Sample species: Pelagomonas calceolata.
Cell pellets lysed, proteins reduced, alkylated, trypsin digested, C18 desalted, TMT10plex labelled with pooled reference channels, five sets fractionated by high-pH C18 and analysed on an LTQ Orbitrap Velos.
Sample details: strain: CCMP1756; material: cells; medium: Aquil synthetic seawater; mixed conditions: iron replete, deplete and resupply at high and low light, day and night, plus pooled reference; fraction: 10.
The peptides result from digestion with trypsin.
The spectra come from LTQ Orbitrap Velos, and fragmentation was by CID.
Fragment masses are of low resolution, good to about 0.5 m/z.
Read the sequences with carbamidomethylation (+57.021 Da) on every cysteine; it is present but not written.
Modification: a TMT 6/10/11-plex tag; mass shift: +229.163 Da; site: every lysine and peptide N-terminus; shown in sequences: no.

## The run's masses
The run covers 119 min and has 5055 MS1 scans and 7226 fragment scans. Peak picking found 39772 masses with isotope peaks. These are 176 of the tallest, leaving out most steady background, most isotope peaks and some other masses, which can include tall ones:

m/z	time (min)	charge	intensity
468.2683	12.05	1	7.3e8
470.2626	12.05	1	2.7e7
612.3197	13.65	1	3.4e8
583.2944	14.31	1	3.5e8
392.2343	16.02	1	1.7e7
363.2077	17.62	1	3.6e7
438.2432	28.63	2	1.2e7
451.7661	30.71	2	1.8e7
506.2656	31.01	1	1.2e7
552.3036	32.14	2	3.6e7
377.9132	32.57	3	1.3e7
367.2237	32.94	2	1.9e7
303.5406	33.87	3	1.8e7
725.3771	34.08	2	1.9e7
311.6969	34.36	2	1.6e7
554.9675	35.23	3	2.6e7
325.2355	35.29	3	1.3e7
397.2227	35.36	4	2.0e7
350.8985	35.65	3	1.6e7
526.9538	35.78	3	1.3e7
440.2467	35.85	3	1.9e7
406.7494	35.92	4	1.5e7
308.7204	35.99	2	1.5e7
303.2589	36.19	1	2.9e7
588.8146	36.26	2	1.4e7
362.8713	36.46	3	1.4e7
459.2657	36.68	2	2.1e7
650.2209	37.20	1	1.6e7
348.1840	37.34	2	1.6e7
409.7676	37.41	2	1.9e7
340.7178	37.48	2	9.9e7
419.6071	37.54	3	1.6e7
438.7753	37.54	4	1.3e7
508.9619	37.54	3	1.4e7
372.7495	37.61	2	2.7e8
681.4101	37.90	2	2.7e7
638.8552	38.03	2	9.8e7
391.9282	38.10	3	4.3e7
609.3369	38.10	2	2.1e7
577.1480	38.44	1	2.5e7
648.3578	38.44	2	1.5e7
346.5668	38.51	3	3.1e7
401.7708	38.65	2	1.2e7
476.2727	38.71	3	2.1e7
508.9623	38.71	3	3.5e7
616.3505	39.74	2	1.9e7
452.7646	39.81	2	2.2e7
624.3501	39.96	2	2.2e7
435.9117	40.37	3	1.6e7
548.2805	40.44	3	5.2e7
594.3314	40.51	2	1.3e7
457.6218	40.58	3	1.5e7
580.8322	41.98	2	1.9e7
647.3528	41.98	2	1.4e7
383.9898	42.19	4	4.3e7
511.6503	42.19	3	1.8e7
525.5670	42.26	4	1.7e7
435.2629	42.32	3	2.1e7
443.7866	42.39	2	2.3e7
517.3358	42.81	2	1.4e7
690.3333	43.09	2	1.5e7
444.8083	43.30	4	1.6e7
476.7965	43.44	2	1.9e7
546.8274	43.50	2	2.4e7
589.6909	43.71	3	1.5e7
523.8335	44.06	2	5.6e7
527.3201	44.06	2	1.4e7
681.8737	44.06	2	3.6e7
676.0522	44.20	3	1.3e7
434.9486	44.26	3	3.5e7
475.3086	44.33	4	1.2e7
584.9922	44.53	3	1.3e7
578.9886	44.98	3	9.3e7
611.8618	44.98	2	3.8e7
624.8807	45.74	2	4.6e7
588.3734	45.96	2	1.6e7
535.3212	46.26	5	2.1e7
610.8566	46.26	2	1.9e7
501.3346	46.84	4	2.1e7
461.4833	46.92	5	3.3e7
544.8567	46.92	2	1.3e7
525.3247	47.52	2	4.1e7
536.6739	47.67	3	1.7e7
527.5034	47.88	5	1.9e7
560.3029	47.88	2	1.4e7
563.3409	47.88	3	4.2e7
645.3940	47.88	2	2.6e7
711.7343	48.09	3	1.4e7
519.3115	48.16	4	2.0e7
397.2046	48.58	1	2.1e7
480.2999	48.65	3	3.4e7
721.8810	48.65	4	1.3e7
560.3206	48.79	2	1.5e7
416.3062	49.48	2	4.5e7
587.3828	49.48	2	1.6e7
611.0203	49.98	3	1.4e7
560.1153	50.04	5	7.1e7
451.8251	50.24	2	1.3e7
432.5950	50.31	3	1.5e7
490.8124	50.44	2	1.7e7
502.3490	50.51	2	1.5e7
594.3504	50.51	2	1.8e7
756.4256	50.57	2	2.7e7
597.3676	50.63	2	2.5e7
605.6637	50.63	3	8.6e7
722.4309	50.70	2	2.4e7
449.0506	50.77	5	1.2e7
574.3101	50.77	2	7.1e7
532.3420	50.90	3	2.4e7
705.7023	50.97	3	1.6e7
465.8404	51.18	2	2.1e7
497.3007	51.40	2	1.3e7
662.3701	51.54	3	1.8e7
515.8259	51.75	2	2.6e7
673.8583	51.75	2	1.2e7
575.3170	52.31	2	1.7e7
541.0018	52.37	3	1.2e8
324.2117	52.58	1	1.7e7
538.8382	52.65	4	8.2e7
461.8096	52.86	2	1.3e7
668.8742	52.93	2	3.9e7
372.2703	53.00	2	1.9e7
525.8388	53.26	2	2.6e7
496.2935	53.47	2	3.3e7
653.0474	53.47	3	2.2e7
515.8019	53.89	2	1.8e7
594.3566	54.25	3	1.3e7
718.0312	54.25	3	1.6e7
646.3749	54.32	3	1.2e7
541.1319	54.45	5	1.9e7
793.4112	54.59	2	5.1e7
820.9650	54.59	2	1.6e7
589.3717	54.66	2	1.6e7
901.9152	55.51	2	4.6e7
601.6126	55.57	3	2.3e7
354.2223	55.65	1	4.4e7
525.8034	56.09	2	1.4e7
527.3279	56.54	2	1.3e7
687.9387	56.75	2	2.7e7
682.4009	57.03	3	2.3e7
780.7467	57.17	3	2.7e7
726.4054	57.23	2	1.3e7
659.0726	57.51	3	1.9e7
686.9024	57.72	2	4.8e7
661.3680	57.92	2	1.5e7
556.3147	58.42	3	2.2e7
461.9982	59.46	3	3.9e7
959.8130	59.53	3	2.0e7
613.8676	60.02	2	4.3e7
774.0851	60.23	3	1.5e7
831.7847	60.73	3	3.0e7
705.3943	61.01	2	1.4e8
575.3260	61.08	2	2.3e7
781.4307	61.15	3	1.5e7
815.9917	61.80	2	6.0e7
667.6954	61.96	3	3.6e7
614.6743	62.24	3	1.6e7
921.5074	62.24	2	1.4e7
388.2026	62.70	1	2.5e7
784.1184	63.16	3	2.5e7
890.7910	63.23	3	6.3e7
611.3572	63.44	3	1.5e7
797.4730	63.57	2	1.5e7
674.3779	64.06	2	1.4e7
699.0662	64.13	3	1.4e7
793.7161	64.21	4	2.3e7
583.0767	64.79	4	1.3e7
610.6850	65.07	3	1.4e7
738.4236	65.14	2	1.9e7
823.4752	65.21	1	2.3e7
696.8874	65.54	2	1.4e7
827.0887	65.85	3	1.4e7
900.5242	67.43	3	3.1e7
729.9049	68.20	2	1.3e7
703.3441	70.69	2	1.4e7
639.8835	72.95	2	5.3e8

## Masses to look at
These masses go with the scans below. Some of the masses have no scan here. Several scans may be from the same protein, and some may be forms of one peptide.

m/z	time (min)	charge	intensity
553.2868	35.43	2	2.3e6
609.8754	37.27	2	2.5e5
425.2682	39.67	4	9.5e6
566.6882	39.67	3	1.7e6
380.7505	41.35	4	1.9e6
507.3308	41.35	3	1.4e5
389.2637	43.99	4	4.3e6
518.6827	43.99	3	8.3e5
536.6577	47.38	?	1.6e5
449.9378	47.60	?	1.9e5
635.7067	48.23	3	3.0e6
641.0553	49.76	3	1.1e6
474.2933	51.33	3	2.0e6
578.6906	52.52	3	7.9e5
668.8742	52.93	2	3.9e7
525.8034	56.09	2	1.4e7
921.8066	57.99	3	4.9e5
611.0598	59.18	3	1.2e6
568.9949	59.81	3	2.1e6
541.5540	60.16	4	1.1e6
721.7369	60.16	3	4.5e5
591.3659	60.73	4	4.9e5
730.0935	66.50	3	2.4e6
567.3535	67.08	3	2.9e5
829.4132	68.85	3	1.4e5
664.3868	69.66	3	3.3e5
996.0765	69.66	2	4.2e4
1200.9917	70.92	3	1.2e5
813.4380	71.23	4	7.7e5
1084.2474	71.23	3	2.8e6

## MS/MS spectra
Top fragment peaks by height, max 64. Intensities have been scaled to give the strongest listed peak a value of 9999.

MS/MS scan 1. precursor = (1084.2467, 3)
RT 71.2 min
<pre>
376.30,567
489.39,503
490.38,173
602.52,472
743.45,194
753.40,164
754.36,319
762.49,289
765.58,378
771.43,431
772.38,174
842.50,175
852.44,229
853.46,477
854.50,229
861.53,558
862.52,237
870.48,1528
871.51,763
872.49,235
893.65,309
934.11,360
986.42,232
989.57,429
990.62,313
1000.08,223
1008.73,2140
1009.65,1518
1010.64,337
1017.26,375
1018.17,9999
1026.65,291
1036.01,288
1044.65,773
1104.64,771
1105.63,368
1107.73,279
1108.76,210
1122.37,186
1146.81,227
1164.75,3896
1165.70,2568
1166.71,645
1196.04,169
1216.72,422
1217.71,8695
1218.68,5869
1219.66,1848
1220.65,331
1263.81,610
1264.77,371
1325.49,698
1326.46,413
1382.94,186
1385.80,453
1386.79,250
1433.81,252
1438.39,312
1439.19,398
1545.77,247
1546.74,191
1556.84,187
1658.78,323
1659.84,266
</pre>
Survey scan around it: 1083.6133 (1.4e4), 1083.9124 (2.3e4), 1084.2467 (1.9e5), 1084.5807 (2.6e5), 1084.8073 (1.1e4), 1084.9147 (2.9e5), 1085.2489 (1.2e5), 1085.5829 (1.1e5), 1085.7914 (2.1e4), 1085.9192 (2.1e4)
Proposed peptide: FQEQVQDIPAGNTCGLVGVDQYLLK
Confidence in the match: 99%
Assigned peaks:
y1	376.30
y2	489.39
y2 isotope	490.38
y3	602.52
b4	762.49
y4	765.58
b5	861.53
b5 isotope	862.52
y5	893.65
b6	989.57
y6	1008.73
y6 isotope	1009.65
b7	1104.64
b7 isotope	1105.63
y7	1107.73
y7 isotope	1108.76
y8-H2O	1146.81
y8	1164.75
y8 isotope	1165.70
b8	1217.71
b8 isotope	1218.68
y9	1263.81
y9 isotope	1264.77
b10	1385.80
b10 isotope	1386.79
y11	1433.81
b12	1556.84

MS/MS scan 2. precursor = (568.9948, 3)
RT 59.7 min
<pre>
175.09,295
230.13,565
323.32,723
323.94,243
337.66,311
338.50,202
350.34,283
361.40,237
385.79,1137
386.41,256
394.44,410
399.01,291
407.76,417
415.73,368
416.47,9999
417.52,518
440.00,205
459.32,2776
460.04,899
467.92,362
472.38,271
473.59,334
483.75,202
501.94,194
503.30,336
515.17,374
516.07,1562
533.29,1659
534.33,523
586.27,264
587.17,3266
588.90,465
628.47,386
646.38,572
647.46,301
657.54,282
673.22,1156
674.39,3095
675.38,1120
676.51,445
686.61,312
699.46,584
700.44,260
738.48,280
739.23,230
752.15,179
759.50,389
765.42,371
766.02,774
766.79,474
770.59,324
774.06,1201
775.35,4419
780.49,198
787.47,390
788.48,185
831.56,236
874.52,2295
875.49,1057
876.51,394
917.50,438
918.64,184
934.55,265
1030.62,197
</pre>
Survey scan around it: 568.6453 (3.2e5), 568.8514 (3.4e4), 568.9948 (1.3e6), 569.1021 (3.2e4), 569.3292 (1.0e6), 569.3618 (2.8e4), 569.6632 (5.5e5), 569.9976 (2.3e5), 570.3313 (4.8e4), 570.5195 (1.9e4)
Proposed peptide: MGDILDGELKR
Confidence in the match: 99%
Assigned peaks:
y1	175.09
b1	361.40
y8-H2O³⁺	385.79
y5²⁺	416.47
b3	533.29
b3 isotope	534.33
y8²⁺	587.17
b4	646.38
b4 isotope	647.46
y10²⁺	673.22
b5	759.50
b10²⁺	766.02
y5	831.56
b6	874.52
b6 isotope	875.49

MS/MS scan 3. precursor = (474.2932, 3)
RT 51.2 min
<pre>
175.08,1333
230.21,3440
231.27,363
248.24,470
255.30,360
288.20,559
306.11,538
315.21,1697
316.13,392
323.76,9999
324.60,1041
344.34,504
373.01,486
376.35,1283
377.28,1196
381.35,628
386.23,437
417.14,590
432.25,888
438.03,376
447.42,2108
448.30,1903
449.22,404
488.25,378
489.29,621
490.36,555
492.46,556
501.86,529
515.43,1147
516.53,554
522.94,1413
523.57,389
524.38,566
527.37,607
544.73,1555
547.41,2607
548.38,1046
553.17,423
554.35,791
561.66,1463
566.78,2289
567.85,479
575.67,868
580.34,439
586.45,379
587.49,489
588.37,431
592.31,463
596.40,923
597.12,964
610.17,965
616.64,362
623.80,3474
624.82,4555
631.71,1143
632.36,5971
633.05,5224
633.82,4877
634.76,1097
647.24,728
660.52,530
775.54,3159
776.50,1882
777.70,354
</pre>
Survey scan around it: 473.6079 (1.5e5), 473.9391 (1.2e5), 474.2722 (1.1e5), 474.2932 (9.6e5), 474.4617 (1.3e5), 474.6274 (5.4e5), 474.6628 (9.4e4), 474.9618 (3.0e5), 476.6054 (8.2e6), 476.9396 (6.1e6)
Proposed peptide: FAVLDKNR
Confidence in the match: 99%
Assigned peaks:
y1	175.08
y3²⁺	323.76
y4²⁺	381.35
y7²⁺	522.94
b3	547.41
b3 isotope	548.38
b6²⁺	566.78
b7²⁺	623.80
b4	660.52
b5	775.54
b5 isotope	776.50

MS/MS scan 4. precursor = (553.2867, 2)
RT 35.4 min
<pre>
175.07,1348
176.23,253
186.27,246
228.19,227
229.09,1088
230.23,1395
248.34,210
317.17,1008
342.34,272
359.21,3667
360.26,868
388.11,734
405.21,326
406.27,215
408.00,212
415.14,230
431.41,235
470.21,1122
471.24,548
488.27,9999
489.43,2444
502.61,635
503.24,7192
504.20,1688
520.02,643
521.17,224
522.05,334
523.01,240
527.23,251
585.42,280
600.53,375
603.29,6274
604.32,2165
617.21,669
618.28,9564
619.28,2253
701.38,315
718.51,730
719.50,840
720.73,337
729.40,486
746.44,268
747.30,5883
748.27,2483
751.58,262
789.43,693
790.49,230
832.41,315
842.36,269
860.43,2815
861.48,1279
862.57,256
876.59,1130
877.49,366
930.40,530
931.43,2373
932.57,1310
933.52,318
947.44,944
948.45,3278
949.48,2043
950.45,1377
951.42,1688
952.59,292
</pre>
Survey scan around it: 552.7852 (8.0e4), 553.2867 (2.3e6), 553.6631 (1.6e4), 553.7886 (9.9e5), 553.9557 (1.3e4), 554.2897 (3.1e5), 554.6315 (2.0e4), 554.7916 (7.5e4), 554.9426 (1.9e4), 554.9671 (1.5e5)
Proposed peptide: SADDEIAR
Confidence in the match: 99%
Assigned peaks:
y1	175.07
y2-H2O	228.19
y2-NH3	229.09
b1	317.17
y3	359.21
b2	388.11
y4-H2O	470.21
y4	488.27
y4 isotope	489.43
b3	503.24
b3 isotope	504.20
y5	603.29
y5 isotope	604.32
b4	618.28
b4 isotope	619.28
y6-NH3	701.38
b5	747.30
b5 isotope	748.27
y7	789.43
y7 isotope	790.49
a6	832.41
b6-H2O	842.36
b6	860.43
b6 isotope	861.48
b7	931.43
b7 isotope	932.57

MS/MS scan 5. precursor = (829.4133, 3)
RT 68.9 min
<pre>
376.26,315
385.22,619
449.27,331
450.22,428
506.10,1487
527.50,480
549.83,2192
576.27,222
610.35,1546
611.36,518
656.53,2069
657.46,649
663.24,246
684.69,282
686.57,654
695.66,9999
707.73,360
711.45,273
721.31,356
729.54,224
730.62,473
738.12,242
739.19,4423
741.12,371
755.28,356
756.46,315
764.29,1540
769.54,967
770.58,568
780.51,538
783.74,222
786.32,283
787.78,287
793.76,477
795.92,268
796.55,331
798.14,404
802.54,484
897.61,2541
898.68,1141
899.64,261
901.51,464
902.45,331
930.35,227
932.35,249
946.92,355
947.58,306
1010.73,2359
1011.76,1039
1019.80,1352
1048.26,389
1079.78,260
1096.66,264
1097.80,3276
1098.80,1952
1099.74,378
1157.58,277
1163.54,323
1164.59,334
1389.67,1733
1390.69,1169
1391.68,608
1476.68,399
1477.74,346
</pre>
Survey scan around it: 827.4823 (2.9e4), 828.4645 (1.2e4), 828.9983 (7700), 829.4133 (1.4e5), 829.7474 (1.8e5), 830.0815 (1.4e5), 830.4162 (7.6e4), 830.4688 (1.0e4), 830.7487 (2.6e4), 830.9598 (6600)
Proposed peptide: ALLELQLSPEDM[Oxidation]YQCFQR
Confidence in the match: 99%
Assigned peaks:
b7²⁺	506.10
b3	527.50
y4	610.35
y4 isotope	611.36
b4	656.53
b4 isotope	657.46
y10²⁺	695.66
y11²⁺	739.19
b5	769.54
b5 isotope	770.58
b6	897.61
b6 isotope	898.68
y6	901.51
y6 isotope	902.45
b7	1010.73
b7 isotope	1011.76
b8-H2O	1079.78
b8	1097.80
b8 isotope	1098.80
y8	1163.54
y10	1389.67
y10 isotope	1390.69
y11	1476.68
y11 isotope	1477.74

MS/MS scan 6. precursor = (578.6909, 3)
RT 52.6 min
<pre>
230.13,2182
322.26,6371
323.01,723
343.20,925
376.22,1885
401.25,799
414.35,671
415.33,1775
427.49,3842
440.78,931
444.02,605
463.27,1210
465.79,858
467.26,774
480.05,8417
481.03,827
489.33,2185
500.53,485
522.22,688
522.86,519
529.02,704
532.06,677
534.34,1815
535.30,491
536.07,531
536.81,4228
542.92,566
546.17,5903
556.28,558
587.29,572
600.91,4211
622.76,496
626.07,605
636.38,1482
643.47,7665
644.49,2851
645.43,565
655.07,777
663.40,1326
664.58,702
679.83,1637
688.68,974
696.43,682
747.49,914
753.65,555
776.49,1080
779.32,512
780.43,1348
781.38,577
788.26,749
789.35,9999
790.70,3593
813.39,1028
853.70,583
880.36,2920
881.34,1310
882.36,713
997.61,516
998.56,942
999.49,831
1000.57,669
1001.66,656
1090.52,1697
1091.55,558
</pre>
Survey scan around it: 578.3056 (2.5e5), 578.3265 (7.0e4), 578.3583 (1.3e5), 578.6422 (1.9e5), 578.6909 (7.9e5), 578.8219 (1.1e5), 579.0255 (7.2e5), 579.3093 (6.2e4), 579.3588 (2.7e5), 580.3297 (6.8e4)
Proposed peptide: LKEELEASK
Confidence in the match: 99%
Assigned peaks:
b1	343.20
y1	376.22
b3²⁺	415.33
y2	463.27
b4²⁺	480.05
y3	534.34
y3 isotope	535.30
b5²⁺	536.81
b6²⁺	600.91
b7²⁺	636.38
y4	663.40
y4 isotope	664.58
b8²⁺	679.83
y8²⁺	696.43
y5	776.49

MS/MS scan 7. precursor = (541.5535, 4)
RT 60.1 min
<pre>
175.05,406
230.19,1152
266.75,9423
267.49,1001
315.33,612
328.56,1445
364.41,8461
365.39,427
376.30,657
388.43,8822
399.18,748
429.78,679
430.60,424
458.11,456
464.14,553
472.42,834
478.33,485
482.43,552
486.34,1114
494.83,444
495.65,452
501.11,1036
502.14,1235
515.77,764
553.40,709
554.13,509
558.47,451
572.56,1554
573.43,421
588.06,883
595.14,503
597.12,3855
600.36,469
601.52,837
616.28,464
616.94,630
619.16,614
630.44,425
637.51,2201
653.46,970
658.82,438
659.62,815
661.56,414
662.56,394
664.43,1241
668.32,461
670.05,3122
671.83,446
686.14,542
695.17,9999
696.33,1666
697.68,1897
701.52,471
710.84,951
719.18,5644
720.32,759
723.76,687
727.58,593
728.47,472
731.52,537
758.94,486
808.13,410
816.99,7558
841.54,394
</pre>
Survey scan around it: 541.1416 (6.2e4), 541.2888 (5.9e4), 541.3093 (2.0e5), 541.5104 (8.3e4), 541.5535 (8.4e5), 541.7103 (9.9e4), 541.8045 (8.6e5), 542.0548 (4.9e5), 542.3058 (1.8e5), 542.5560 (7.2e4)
Proposed peptide: RLLDMLSGTGDGADKR
Confidence in the match: 99%
Assigned peaks:
y1	175.05
y2²⁺	266.75
b4²⁺	364.41
y5²⁺	388.43
b6²⁺	486.34
y9²⁺	553.40
b8²⁺	558.47
y10²⁺	597.12
b10²⁺	637.51
y11²⁺	653.46
b11²⁺	695.17
y12²⁺	719.18
b4	727.58
b13²⁺	758.94

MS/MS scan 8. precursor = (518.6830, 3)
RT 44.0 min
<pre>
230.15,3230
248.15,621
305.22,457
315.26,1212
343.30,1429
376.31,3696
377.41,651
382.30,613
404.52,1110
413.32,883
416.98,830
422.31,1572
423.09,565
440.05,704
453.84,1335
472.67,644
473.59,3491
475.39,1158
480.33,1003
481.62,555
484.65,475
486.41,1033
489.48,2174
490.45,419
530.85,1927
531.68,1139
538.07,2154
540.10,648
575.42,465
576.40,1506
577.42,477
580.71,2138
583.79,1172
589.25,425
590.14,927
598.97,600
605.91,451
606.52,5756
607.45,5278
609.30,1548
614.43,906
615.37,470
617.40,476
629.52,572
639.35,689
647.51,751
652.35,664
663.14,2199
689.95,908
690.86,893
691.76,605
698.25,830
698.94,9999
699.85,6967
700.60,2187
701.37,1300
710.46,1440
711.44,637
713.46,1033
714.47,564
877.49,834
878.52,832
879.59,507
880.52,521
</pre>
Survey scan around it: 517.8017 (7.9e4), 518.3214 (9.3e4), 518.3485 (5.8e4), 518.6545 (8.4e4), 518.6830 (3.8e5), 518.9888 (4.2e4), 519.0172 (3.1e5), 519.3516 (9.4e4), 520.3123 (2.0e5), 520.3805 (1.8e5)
Proposed peptide: IHELVKK
Confidence in the match: 95%
Assigned peaks:
b3²⁺	305.22
a1	315.26
b1	343.30
y1	376.31
y1 isotope	377.41
y3²⁺	416.98
y4²⁺	473.59
b2	480.33
y5²⁺	538.07
b6²⁺	590.14
y6²⁺	606.52
b3	609.30

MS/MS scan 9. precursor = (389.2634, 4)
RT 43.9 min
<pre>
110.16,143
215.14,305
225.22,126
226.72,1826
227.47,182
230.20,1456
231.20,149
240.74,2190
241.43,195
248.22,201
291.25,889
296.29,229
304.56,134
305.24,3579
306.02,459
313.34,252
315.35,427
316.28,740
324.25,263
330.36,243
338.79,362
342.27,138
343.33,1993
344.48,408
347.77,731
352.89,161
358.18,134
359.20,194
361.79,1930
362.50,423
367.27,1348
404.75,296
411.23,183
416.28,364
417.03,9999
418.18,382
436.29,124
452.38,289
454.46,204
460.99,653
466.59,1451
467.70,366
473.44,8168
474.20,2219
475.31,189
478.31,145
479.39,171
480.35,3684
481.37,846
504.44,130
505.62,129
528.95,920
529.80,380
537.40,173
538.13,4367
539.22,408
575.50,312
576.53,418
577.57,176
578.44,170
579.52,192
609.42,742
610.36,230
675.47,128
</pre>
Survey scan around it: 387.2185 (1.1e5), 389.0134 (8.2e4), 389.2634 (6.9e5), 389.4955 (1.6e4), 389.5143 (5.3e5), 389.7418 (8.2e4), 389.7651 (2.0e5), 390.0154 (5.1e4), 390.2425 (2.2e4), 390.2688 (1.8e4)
The same neutral mass as scan 8, in a different charge state and at about the same time. The peaks in common include that scan's b1, b2, b3, b3²⁺, y3²⁺, y4²⁺ and y5²⁺.
Proposed peptide: IHELVKK
Confidence in the match: 98%
Assigned peaks:
b2²⁺	240.74
b3²⁺	305.24
a1	315.35
b1	343.33
b4²⁺	361.79
y2²⁺	367.27
y3²⁺	417.03
a2	452.38
y4²⁺	473.44
b2	480.35
b2 isotope	481.37
y5-H2O²⁺	528.95
y5²⁺	538.13
b3	609.42
b3 isotope	610.36

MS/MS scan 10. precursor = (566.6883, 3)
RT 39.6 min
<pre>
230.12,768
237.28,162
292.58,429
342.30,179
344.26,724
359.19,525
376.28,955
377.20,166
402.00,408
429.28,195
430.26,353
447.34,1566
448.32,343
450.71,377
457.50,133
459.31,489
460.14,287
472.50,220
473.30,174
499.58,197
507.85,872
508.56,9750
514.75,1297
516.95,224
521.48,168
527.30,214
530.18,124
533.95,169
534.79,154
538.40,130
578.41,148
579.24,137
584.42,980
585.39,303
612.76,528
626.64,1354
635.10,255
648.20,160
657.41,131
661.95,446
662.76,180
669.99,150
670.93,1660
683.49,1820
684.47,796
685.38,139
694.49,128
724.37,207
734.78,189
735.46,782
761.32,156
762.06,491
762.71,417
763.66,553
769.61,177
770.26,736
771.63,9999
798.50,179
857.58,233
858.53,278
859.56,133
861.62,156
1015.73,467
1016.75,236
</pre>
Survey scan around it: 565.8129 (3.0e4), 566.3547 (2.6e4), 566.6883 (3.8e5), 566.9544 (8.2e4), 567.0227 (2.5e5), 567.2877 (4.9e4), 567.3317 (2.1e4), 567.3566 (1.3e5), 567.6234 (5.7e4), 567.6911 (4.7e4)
Proposed peptide: EAIKDVHAK
Confidence in the match: 99%
Assigned peaks:
b1	359.19
y1	376.28
y1 isotope	377.20
b2	430.26
y2	447.34
y2 isotope	448.32
b5²⁺	508.56
y3	584.42
y3 isotope	585.39
b7²⁺	626.64
y7²⁺	635.10
y4	683.49
y4 isotope	684.47
y5	798.50
b5	1015.73
b5 isotope	1016.75

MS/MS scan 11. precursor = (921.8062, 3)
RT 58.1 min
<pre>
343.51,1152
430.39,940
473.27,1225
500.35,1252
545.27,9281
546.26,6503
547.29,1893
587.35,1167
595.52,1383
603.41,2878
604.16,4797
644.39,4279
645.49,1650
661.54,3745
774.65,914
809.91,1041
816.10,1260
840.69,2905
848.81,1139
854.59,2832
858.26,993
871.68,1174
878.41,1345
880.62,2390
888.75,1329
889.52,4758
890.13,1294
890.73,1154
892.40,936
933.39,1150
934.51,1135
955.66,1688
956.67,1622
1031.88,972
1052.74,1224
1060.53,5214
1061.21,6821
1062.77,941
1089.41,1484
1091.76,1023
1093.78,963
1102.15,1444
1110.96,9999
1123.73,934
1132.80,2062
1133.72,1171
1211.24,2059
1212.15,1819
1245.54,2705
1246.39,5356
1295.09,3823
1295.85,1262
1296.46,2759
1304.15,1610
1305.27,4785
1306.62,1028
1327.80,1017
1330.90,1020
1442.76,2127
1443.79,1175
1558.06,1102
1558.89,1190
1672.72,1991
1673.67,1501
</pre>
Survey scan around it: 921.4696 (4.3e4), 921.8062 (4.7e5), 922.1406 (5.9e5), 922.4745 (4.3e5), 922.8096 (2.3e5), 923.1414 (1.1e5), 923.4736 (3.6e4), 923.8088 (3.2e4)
Proposed peptide: LSDVPITENEDDDFKSPEVR
Confidence in the match: 99%
Assigned peaks:
b2	430.39
y4	500.35
b3	545.27
y5	587.35
b4	644.39
b4 isotope	645.49
y9²⁺	661.54
y12²⁺	840.69
b6	854.59
b7 or y14²⁺	955.66
y16²⁺	1060.53
b15²⁺	1089.41
y7	1091.76
b16-H2O²⁺	1123.73
b16²⁺	1132.80
y19²⁺	1211.24
b18²⁺	1245.54
b19²⁺	1295.09
b10	1327.80
b11	1442.76
b11 isotope	1443.79
b13	1672.72
b13 isotope	1673.67

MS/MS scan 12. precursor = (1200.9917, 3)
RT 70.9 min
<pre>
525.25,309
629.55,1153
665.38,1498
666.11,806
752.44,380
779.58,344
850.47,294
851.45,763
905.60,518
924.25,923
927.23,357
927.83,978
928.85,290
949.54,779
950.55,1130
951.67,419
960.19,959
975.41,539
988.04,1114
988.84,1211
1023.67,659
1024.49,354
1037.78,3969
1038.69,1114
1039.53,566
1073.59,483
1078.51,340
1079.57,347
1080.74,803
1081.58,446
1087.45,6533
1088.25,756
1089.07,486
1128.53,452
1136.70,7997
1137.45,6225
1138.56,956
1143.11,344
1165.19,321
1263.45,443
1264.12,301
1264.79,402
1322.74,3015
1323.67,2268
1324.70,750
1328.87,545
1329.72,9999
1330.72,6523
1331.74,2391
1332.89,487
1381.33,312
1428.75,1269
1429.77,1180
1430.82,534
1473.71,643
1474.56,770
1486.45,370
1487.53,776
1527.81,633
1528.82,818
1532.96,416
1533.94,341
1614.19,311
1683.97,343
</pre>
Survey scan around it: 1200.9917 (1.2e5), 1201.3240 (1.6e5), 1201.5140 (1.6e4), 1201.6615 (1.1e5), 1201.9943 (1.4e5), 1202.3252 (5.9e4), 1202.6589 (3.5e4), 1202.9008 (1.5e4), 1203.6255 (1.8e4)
Proposed peptide: HGANVAAVMLEPIQGEAGVVVPPDDYLPGVK
Confidence in the match: 99%
Assigned peaks:
y4	629.55
y10²⁺	665.38
b6	779.58
b7	850.47
y6	905.60
b16²⁺	924.25
b8	949.54
b17-H2O²⁺	950.55
b18²⁺	988.04
b19²⁺	1037.78
b9	1080.74
b9 isotope	1081.58
b20²⁺	1087.45
b21²⁺	1136.70
b11	1322.74
b11 isotope	1323.67
y10	1329.72
y10 isotope	1330.72
y11	1428.75
y11 isotope	1429.77
y12	1527.81
b13	1532.96
b13 isotope	1533.94
y14	1683.97

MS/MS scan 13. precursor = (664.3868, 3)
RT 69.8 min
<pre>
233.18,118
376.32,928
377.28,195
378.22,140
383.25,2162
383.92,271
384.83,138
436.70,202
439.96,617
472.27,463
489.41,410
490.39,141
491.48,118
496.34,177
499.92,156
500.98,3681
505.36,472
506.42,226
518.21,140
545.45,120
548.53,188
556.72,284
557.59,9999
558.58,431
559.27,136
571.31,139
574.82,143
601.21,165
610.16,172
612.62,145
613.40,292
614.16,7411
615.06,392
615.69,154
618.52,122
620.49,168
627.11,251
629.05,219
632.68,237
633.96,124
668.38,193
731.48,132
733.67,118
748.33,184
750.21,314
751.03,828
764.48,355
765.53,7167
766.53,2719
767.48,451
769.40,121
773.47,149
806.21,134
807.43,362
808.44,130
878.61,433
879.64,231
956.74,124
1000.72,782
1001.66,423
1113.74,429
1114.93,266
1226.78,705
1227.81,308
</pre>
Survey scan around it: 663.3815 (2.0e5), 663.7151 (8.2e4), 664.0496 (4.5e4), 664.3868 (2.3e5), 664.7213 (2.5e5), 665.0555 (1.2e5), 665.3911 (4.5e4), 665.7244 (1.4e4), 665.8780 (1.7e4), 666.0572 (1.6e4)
Proposed peptide: EVVSEVAGLLPYEK
Confidence in the match: 99%
Assigned peaks:
y1	376.32
y1 isotope	377.28
y4²⁺	383.25
y5²⁺	439.96
b7²⁺	472.27
b8²⁺	500.98
y2	505.36
b9²⁺	557.59
b10²⁺	614.16
y4	765.53
y4 isotope	766.53
y5	878.61
y5 isotope	879.64
b8	1000.72
b8 isotope	1001.66
b9	1113.74
b9 isotope	1114.93
b10	1226.78
b10 isotope	1227.81

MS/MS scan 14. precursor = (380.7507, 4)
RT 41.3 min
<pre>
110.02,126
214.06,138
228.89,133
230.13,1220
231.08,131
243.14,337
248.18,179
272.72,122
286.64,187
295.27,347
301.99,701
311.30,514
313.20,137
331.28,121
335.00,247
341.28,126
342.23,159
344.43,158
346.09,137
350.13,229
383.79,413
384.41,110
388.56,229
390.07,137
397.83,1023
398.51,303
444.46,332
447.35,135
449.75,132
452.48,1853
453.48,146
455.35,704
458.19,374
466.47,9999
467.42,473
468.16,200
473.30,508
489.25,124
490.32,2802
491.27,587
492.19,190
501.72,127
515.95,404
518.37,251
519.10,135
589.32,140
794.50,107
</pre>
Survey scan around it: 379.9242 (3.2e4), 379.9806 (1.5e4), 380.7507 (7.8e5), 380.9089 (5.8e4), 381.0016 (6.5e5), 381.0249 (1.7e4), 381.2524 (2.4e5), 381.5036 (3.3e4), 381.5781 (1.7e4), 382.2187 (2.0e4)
Proposed peptide: VRPVLHVNK
Confidence in the match: 99%
Assigned peaks:
y3²⁺	295.27
b5²⁺	397.83
b6²⁺	466.47
y2-NH3	473.30
y2	490.32
y2 isotope	491.27
b7²⁺	515.95
y7²⁺	518.37

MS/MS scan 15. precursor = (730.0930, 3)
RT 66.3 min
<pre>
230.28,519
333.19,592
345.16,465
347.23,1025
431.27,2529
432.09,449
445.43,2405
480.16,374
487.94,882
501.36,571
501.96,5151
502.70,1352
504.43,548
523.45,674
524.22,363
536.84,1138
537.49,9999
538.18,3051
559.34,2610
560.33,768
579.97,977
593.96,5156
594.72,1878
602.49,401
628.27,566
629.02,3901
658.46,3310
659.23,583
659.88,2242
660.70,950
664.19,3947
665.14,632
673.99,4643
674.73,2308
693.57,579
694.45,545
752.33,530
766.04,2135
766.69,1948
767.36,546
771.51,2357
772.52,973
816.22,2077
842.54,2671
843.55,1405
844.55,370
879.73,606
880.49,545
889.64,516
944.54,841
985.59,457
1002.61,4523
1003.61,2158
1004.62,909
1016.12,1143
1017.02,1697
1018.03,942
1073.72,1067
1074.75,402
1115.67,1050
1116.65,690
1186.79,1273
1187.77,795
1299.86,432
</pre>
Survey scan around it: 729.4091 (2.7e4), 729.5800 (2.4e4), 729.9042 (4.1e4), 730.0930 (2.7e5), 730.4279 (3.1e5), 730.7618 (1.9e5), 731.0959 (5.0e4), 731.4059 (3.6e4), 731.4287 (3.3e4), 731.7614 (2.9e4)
Proposed peptide: VYVQAVLLACLAAVNAQR
Confidence in the match: 40%
Runners-up: something else 60%
Assigned peaks:
b6²⁺	445.43
y9²⁺	501.96
y10²⁺	537.49
y11²⁺ or b9²⁺	593.96
y6	658.46
b10²⁺	673.99
b12²⁺	766.04
y8	842.54
y8 isotope	843.55
b6	889.64
y9	1002.61
y9 isotope	1003.61
y10	1073.72
y10 isotope	1074.75
b8	1115.67
b8 isotope	1116.65
b9 or y11	1186.79
y12	1299.86

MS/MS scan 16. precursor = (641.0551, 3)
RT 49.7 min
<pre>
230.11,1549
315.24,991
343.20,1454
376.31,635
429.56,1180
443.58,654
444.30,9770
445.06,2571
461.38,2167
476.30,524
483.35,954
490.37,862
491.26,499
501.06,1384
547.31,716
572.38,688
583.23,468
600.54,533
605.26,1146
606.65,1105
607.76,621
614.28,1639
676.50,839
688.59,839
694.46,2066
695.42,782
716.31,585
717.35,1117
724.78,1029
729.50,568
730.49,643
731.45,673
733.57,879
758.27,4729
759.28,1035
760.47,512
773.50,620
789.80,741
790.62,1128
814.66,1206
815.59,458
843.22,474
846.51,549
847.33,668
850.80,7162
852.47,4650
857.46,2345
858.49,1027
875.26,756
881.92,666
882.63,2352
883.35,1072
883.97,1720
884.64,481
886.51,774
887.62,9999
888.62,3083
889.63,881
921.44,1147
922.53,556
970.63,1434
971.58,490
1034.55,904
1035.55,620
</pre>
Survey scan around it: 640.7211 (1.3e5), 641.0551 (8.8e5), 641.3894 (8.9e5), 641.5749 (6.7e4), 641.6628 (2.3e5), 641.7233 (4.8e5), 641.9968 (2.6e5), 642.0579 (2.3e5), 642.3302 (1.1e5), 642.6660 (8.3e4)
Proposed peptide: IM[Oxidation]GPNYIPGKK
Confidence in the match: 99%
Assigned peaks:
a1	315.24
b1	343.20
y1	376.31
y4²⁺	444.30
b6²⁺	461.38
b2	490.37
y5²⁺	501.06
b3	547.31
y2	733.57
b5	758.27
b5 isotope	759.28
y3	790.62
y4	887.62
y4 isotope	888.62
b6	921.44
b6 isotope	922.53
b7	1034.55
b7 isotope	1035.55

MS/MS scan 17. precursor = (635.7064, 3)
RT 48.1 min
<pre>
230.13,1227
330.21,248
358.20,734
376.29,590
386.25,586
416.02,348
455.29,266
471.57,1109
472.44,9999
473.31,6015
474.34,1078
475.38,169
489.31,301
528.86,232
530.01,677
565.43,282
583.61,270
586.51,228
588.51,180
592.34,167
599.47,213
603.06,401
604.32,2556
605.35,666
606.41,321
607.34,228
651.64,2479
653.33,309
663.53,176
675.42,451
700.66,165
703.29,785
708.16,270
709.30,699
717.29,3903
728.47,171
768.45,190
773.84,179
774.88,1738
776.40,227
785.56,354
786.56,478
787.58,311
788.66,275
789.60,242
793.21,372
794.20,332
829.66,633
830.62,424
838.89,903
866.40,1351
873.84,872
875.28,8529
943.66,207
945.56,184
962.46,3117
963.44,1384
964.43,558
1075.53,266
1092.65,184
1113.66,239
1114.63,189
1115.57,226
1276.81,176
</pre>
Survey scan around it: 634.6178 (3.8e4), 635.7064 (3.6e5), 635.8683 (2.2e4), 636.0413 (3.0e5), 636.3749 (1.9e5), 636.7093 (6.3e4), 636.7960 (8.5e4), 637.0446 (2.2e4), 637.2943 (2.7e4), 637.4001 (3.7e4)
Proposed peptide: QMDATADLKPK
Confidence in the match: 99%
Assigned peaks:
a1	330.21
b1	358.20
y1	376.29
y2-H2O	455.29
y4²⁺	472.44
b2	489.31
y6²⁺	565.43
b3	604.32
b3 isotope	605.35
y8²⁺	651.64
b4	675.42
b9²⁺	717.29
y10²⁺	774.88
b5	776.40
y4	943.66
b7	962.46
b7 isotope	963.44
b8	1075.53

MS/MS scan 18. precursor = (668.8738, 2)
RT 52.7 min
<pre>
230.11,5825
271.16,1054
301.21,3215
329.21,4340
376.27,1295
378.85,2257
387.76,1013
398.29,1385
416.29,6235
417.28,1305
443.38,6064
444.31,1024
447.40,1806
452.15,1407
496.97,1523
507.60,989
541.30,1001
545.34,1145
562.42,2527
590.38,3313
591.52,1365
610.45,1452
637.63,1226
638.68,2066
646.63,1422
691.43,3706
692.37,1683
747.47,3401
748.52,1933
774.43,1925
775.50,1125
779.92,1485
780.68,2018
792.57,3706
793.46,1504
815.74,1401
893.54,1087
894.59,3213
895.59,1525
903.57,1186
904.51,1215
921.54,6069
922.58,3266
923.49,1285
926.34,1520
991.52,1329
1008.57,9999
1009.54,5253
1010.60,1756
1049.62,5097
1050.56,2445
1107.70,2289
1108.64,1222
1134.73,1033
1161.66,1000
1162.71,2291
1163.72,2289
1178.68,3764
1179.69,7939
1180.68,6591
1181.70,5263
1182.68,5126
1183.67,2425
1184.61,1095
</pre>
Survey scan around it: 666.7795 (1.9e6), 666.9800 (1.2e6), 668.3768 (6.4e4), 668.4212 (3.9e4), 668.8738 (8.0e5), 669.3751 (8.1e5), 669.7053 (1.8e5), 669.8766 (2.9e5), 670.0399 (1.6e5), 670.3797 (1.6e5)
Proposed peptide: VNFTTEQLR
Confidence in the match: 99%
Assigned peaks:
a1	301.21
b1	329.21
y3-H2O	398.29
y3	416.29
y3 isotope	417.28
b2	443.38
b2 isotope	444.31
y4	545.34
a3	562.42
b3	590.38
b3 isotope	591.52
b4	691.43
b4 isotope	692.37
y6	747.47
y6 isotope	748.52
b5-H2O	774.43
b5	792.57
b5 isotope	793.46
a6	893.54
y7	894.59
y7 isotope	895.59
b6-H2O	903.57
b6-NH3	904.51
b6	921.54
b6 isotope	922.58
y8-NH3	991.52
y8	1008.57
y8 isotope	1009.54
b7	1049.62
b7 isotope	1050.56
a8	1134.73
b8	1162.71

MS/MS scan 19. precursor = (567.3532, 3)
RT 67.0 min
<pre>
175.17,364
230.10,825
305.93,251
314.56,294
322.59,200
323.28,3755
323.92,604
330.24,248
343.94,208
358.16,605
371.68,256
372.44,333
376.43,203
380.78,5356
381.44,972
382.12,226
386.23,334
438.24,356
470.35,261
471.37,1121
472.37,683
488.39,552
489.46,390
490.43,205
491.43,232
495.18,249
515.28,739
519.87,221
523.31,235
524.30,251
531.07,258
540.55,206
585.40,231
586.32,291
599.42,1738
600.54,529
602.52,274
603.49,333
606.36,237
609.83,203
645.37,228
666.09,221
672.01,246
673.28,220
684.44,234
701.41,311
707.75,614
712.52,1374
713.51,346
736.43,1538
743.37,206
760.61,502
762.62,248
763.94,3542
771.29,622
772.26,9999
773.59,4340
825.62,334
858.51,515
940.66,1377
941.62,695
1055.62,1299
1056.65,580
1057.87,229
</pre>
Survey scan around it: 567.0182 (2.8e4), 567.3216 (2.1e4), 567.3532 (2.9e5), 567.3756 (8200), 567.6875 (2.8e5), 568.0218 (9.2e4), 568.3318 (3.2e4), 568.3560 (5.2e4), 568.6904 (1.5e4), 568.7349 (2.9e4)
Proposed peptide: GALQLLDDLKR
Confidence in the match: 99%
Assigned peaks:
y1	175.17
y3²⁺	323.28
y4²⁺	380.78
b3	471.37
b4	599.42
b4 isotope	600.54
y9²⁺	672.01
b5	712.52
b5 isotope	713.51
y4	760.61
b10²⁺	763.94
b6	825.62
b7	940.66
b7 isotope	941.62
b8	1055.62
b8 isotope	1056.65

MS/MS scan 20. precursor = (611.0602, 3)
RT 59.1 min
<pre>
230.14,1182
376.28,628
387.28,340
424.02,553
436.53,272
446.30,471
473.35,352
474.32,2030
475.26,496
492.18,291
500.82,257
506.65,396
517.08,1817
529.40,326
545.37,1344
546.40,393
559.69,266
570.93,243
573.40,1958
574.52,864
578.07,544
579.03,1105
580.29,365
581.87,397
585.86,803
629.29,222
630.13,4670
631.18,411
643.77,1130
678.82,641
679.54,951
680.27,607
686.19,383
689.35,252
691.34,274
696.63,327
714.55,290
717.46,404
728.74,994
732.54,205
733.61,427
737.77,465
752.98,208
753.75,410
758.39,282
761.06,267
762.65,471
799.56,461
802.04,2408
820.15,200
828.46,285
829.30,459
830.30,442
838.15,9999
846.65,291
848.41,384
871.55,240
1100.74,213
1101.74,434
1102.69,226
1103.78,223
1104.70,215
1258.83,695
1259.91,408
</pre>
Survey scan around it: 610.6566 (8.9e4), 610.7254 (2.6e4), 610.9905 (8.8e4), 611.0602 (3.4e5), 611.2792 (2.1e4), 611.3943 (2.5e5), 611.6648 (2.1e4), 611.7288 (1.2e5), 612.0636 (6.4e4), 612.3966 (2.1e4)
Proposed peptide: PFVPESVLKK
Confidence in the match: 99%
Assigned peaks:
y1	376.28
a2	446.30
y4²⁺	473.35
b2	474.32
b2 isotope	475.26
y5²⁺	517.08
a3	545.37
b3	573.40
b3 isotope	574.52
y7²⁺	630.13
y8²⁺	679.54
b9²⁺	728.74
y2	733.61
y9²⁺	752.98
b5	799.56
y3	846.65
y7	1258.83
y7 isotope	1259.91

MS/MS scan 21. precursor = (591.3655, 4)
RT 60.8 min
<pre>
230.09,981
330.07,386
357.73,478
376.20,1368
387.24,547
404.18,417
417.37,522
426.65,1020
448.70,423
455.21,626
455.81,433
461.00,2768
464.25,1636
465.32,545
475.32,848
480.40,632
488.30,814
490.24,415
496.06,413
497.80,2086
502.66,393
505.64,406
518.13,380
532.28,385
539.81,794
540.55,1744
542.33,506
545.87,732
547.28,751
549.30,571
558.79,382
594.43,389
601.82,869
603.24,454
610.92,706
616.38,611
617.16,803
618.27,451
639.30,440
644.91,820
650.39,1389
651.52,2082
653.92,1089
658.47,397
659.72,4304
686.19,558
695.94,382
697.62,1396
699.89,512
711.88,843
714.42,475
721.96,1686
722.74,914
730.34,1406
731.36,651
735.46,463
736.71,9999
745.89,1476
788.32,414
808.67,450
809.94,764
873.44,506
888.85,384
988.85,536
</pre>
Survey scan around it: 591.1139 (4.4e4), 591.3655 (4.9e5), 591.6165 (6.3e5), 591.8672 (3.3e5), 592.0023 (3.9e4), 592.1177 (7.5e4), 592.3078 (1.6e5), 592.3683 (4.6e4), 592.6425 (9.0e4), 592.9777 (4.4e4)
Proposed peptide: KAFDKIVQQTELVR
Confidence in the match: 99%
Assigned peaks:
y3	387.24
b4²⁺	461.00
y5	617.16
b2	658.47
b11³⁺	659.72
y10²⁺	721.96
b13³⁺	730.34
b7-H2O²⁺	736.71
b7²⁺	745.89
y7	873.44

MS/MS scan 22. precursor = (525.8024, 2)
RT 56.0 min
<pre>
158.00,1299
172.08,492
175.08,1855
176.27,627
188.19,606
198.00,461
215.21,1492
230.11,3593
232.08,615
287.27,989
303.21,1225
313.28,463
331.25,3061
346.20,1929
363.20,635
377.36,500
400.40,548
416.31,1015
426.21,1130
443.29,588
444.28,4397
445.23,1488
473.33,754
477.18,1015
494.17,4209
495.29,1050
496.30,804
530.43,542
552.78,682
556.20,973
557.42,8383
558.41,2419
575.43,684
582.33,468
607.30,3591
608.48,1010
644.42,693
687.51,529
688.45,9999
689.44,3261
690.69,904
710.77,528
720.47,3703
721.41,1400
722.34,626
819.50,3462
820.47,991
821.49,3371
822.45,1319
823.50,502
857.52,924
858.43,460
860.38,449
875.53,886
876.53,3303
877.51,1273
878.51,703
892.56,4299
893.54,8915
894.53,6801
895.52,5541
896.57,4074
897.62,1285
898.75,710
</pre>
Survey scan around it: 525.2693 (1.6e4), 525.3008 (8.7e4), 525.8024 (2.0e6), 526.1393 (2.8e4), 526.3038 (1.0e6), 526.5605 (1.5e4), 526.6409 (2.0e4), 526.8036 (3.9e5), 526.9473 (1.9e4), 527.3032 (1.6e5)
Proposed peptide: TLIMMGR
Confidence in the match: 99%
Assigned peaks:
y1	175.08
y2-NH3	215.21
y2	232.08
a1	303.21
b1	331.25
y3-NH3	346.20
y3	363.20
a2	416.31
b2	444.28
b2 isotope	445.23
y4-NH3	477.18
y4	494.17
y4 isotope	495.29
b3	557.42
b3 isotope	558.41
y5	607.30
y5 isotope	608.48
b4	688.45
b4 isotope	689.44
y6	720.47
y6 isotope	721.41
b5	819.50
b5 isotope	820.47
b6	876.53
b6 isotope	877.51

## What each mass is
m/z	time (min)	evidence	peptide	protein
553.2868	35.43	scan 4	SADDEIAR	Meiosis-specific nuclear structural protein 1 (A0A8J2SUI9)
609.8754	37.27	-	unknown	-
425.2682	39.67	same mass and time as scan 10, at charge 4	EAIKDVHAK	60S ribosomal protein L36 (A0A8J2SPW6)
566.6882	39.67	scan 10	EAIKDVHAK	60S ribosomal protein L36 (A0A8J2SPW6)
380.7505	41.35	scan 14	VRPVLHVNK	Tr-type G domain-containing protein (A0A8J2X5M9)
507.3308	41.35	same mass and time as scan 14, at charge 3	VRPVLHVNK	Tr-type G domain-containing protein (A0A8J2X5M9)
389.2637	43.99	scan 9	IHELVKK	Ribosomal protein L30 ferredoxin-like fold domain-containing protein (A0A7S4E8W3)
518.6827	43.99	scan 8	IHELVKK	Ribosomal protein L30 ferredoxin-like fold domain-containing protein (A0A7S4E8W3)
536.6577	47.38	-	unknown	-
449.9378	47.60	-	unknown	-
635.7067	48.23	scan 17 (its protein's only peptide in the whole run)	QMDATADLKPK	Tryptophan synthase (A0A8J2S8L1) (rests on one peptide)
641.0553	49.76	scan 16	IM[Oxidation]GPNYIPGKK	Tr-type G domain-containing protein (A0A8J2X5M9)
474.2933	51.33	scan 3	FAVLDKNR	Coatomer subunit alpha (A0A8J2X1H8)
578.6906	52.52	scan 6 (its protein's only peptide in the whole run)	LKEELEASK	Thioredoxin domain-containing protein (A0A8J2WH89) (rests on one peptide)
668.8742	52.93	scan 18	VNFTTEQLR	Tr-type G domain-containing protein (A0A8J2X5M9)
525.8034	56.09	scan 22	TLIMMGR	Tr-type G domain-containing protein (A0A8J2X5M9)
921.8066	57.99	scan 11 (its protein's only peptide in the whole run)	LSDVPITENEDDDFKSPEVR	deoxyhypusine synthase (A0A7S4EA19) (rests on one peptide)
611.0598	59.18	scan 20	PFVPESVLKK	Ribosomal protein L30 ferredoxin-like fold domain-containing protein (A0A7S4E8W3)
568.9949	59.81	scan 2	MGDILDGELKR	Ornithine aminotransferase (A0A8J2SMF8)
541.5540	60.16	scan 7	RLLDMLSGTGDGADKR	60S ribosomal protein L36 (A0A8J2SPW6)
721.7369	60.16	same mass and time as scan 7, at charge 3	RLLDMLSGTGDGADKR	60S ribosomal protein L36 (A0A8J2SPW6)
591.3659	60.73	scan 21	KAFDKIVQQTELVR	Meiosis-specific nuclear structural protein 1 (A0A8J2SUI9)
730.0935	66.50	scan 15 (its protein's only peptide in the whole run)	VYVQAVLLACLAAVNAQR (only a guess)	SAP domain-containing protein (A0A8J2X2P0), if the peptide is right (rests on one peptide)
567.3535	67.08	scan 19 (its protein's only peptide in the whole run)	GALQLLDDLKR	Kinesin-like protein (A0A8J2S4I5) (rests on one peptide)
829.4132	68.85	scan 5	ALLELQLSPEDM[Oxidation]YQCFQR	Tr-type G domain-containing protein (A0A8J2X5M9)
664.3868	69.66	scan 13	EVVSEVAGLLPYEK	60S ribosomal protein L36 (A0A8J2SPW6)
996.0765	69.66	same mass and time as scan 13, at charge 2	EVVSEVAGLLPYEK	60S ribosomal protein L36 (A0A8J2SPW6)
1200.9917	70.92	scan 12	HGANVAAVMLEPIQGEAGVVVPPDDYLPGVK	Ornithine aminotransferase (A0A8J2SMF8)
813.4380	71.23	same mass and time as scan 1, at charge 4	FQEQVQDIPAGNTCGLVGVDQYLLK	Tr-type G domain-containing protein (A0A8J2X5M9)
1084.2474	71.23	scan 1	FQEQVQDIPAGNTCGLVGVDQYLLK	Tr-type G domain-containing protein (A0A8J2X5M9)

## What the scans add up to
- Scans 1, 5, 14, 16, 18 and 22: 6 peptides of Tr-type G domain-containing protein (PECAL_5P09360, A0A8J2X5M9). These scans cover residues 2-10, 181-189, 193-210, 442-452 and 463-494 of its 871 residues.
- Scans 2 and 12: 2 peptides of Ornithine aminotransferase (PECAL_4P25140, A0A8J2SMF8). These scans cover residues 209-239 and 341-351 of its 433 residues.
- Scans 4 and 21: 2 peptides of Meiosis-specific nuclear structural protein 1 (PECAL_5P12100, A0A8J2SUI9). These scans cover residues 165-186 of its 1536 residues.
- Scans 7, 10 and 13: 3 peptides of 60S ribosomal protein L36 (PECAL_3P20040, A0A8J2SPW6). These scans cover residues 37-66 and 86-94 of its 103 residues.
- Scans 8, 9 and 20: 2 peptides of Ribosomal protein L30 ferredoxin-like fold domain-containing protein (PCAL00307_LOCUS12608, A0A7S4E8W3). These scans cover residues 2-11 and 230-236 of its 238 residues.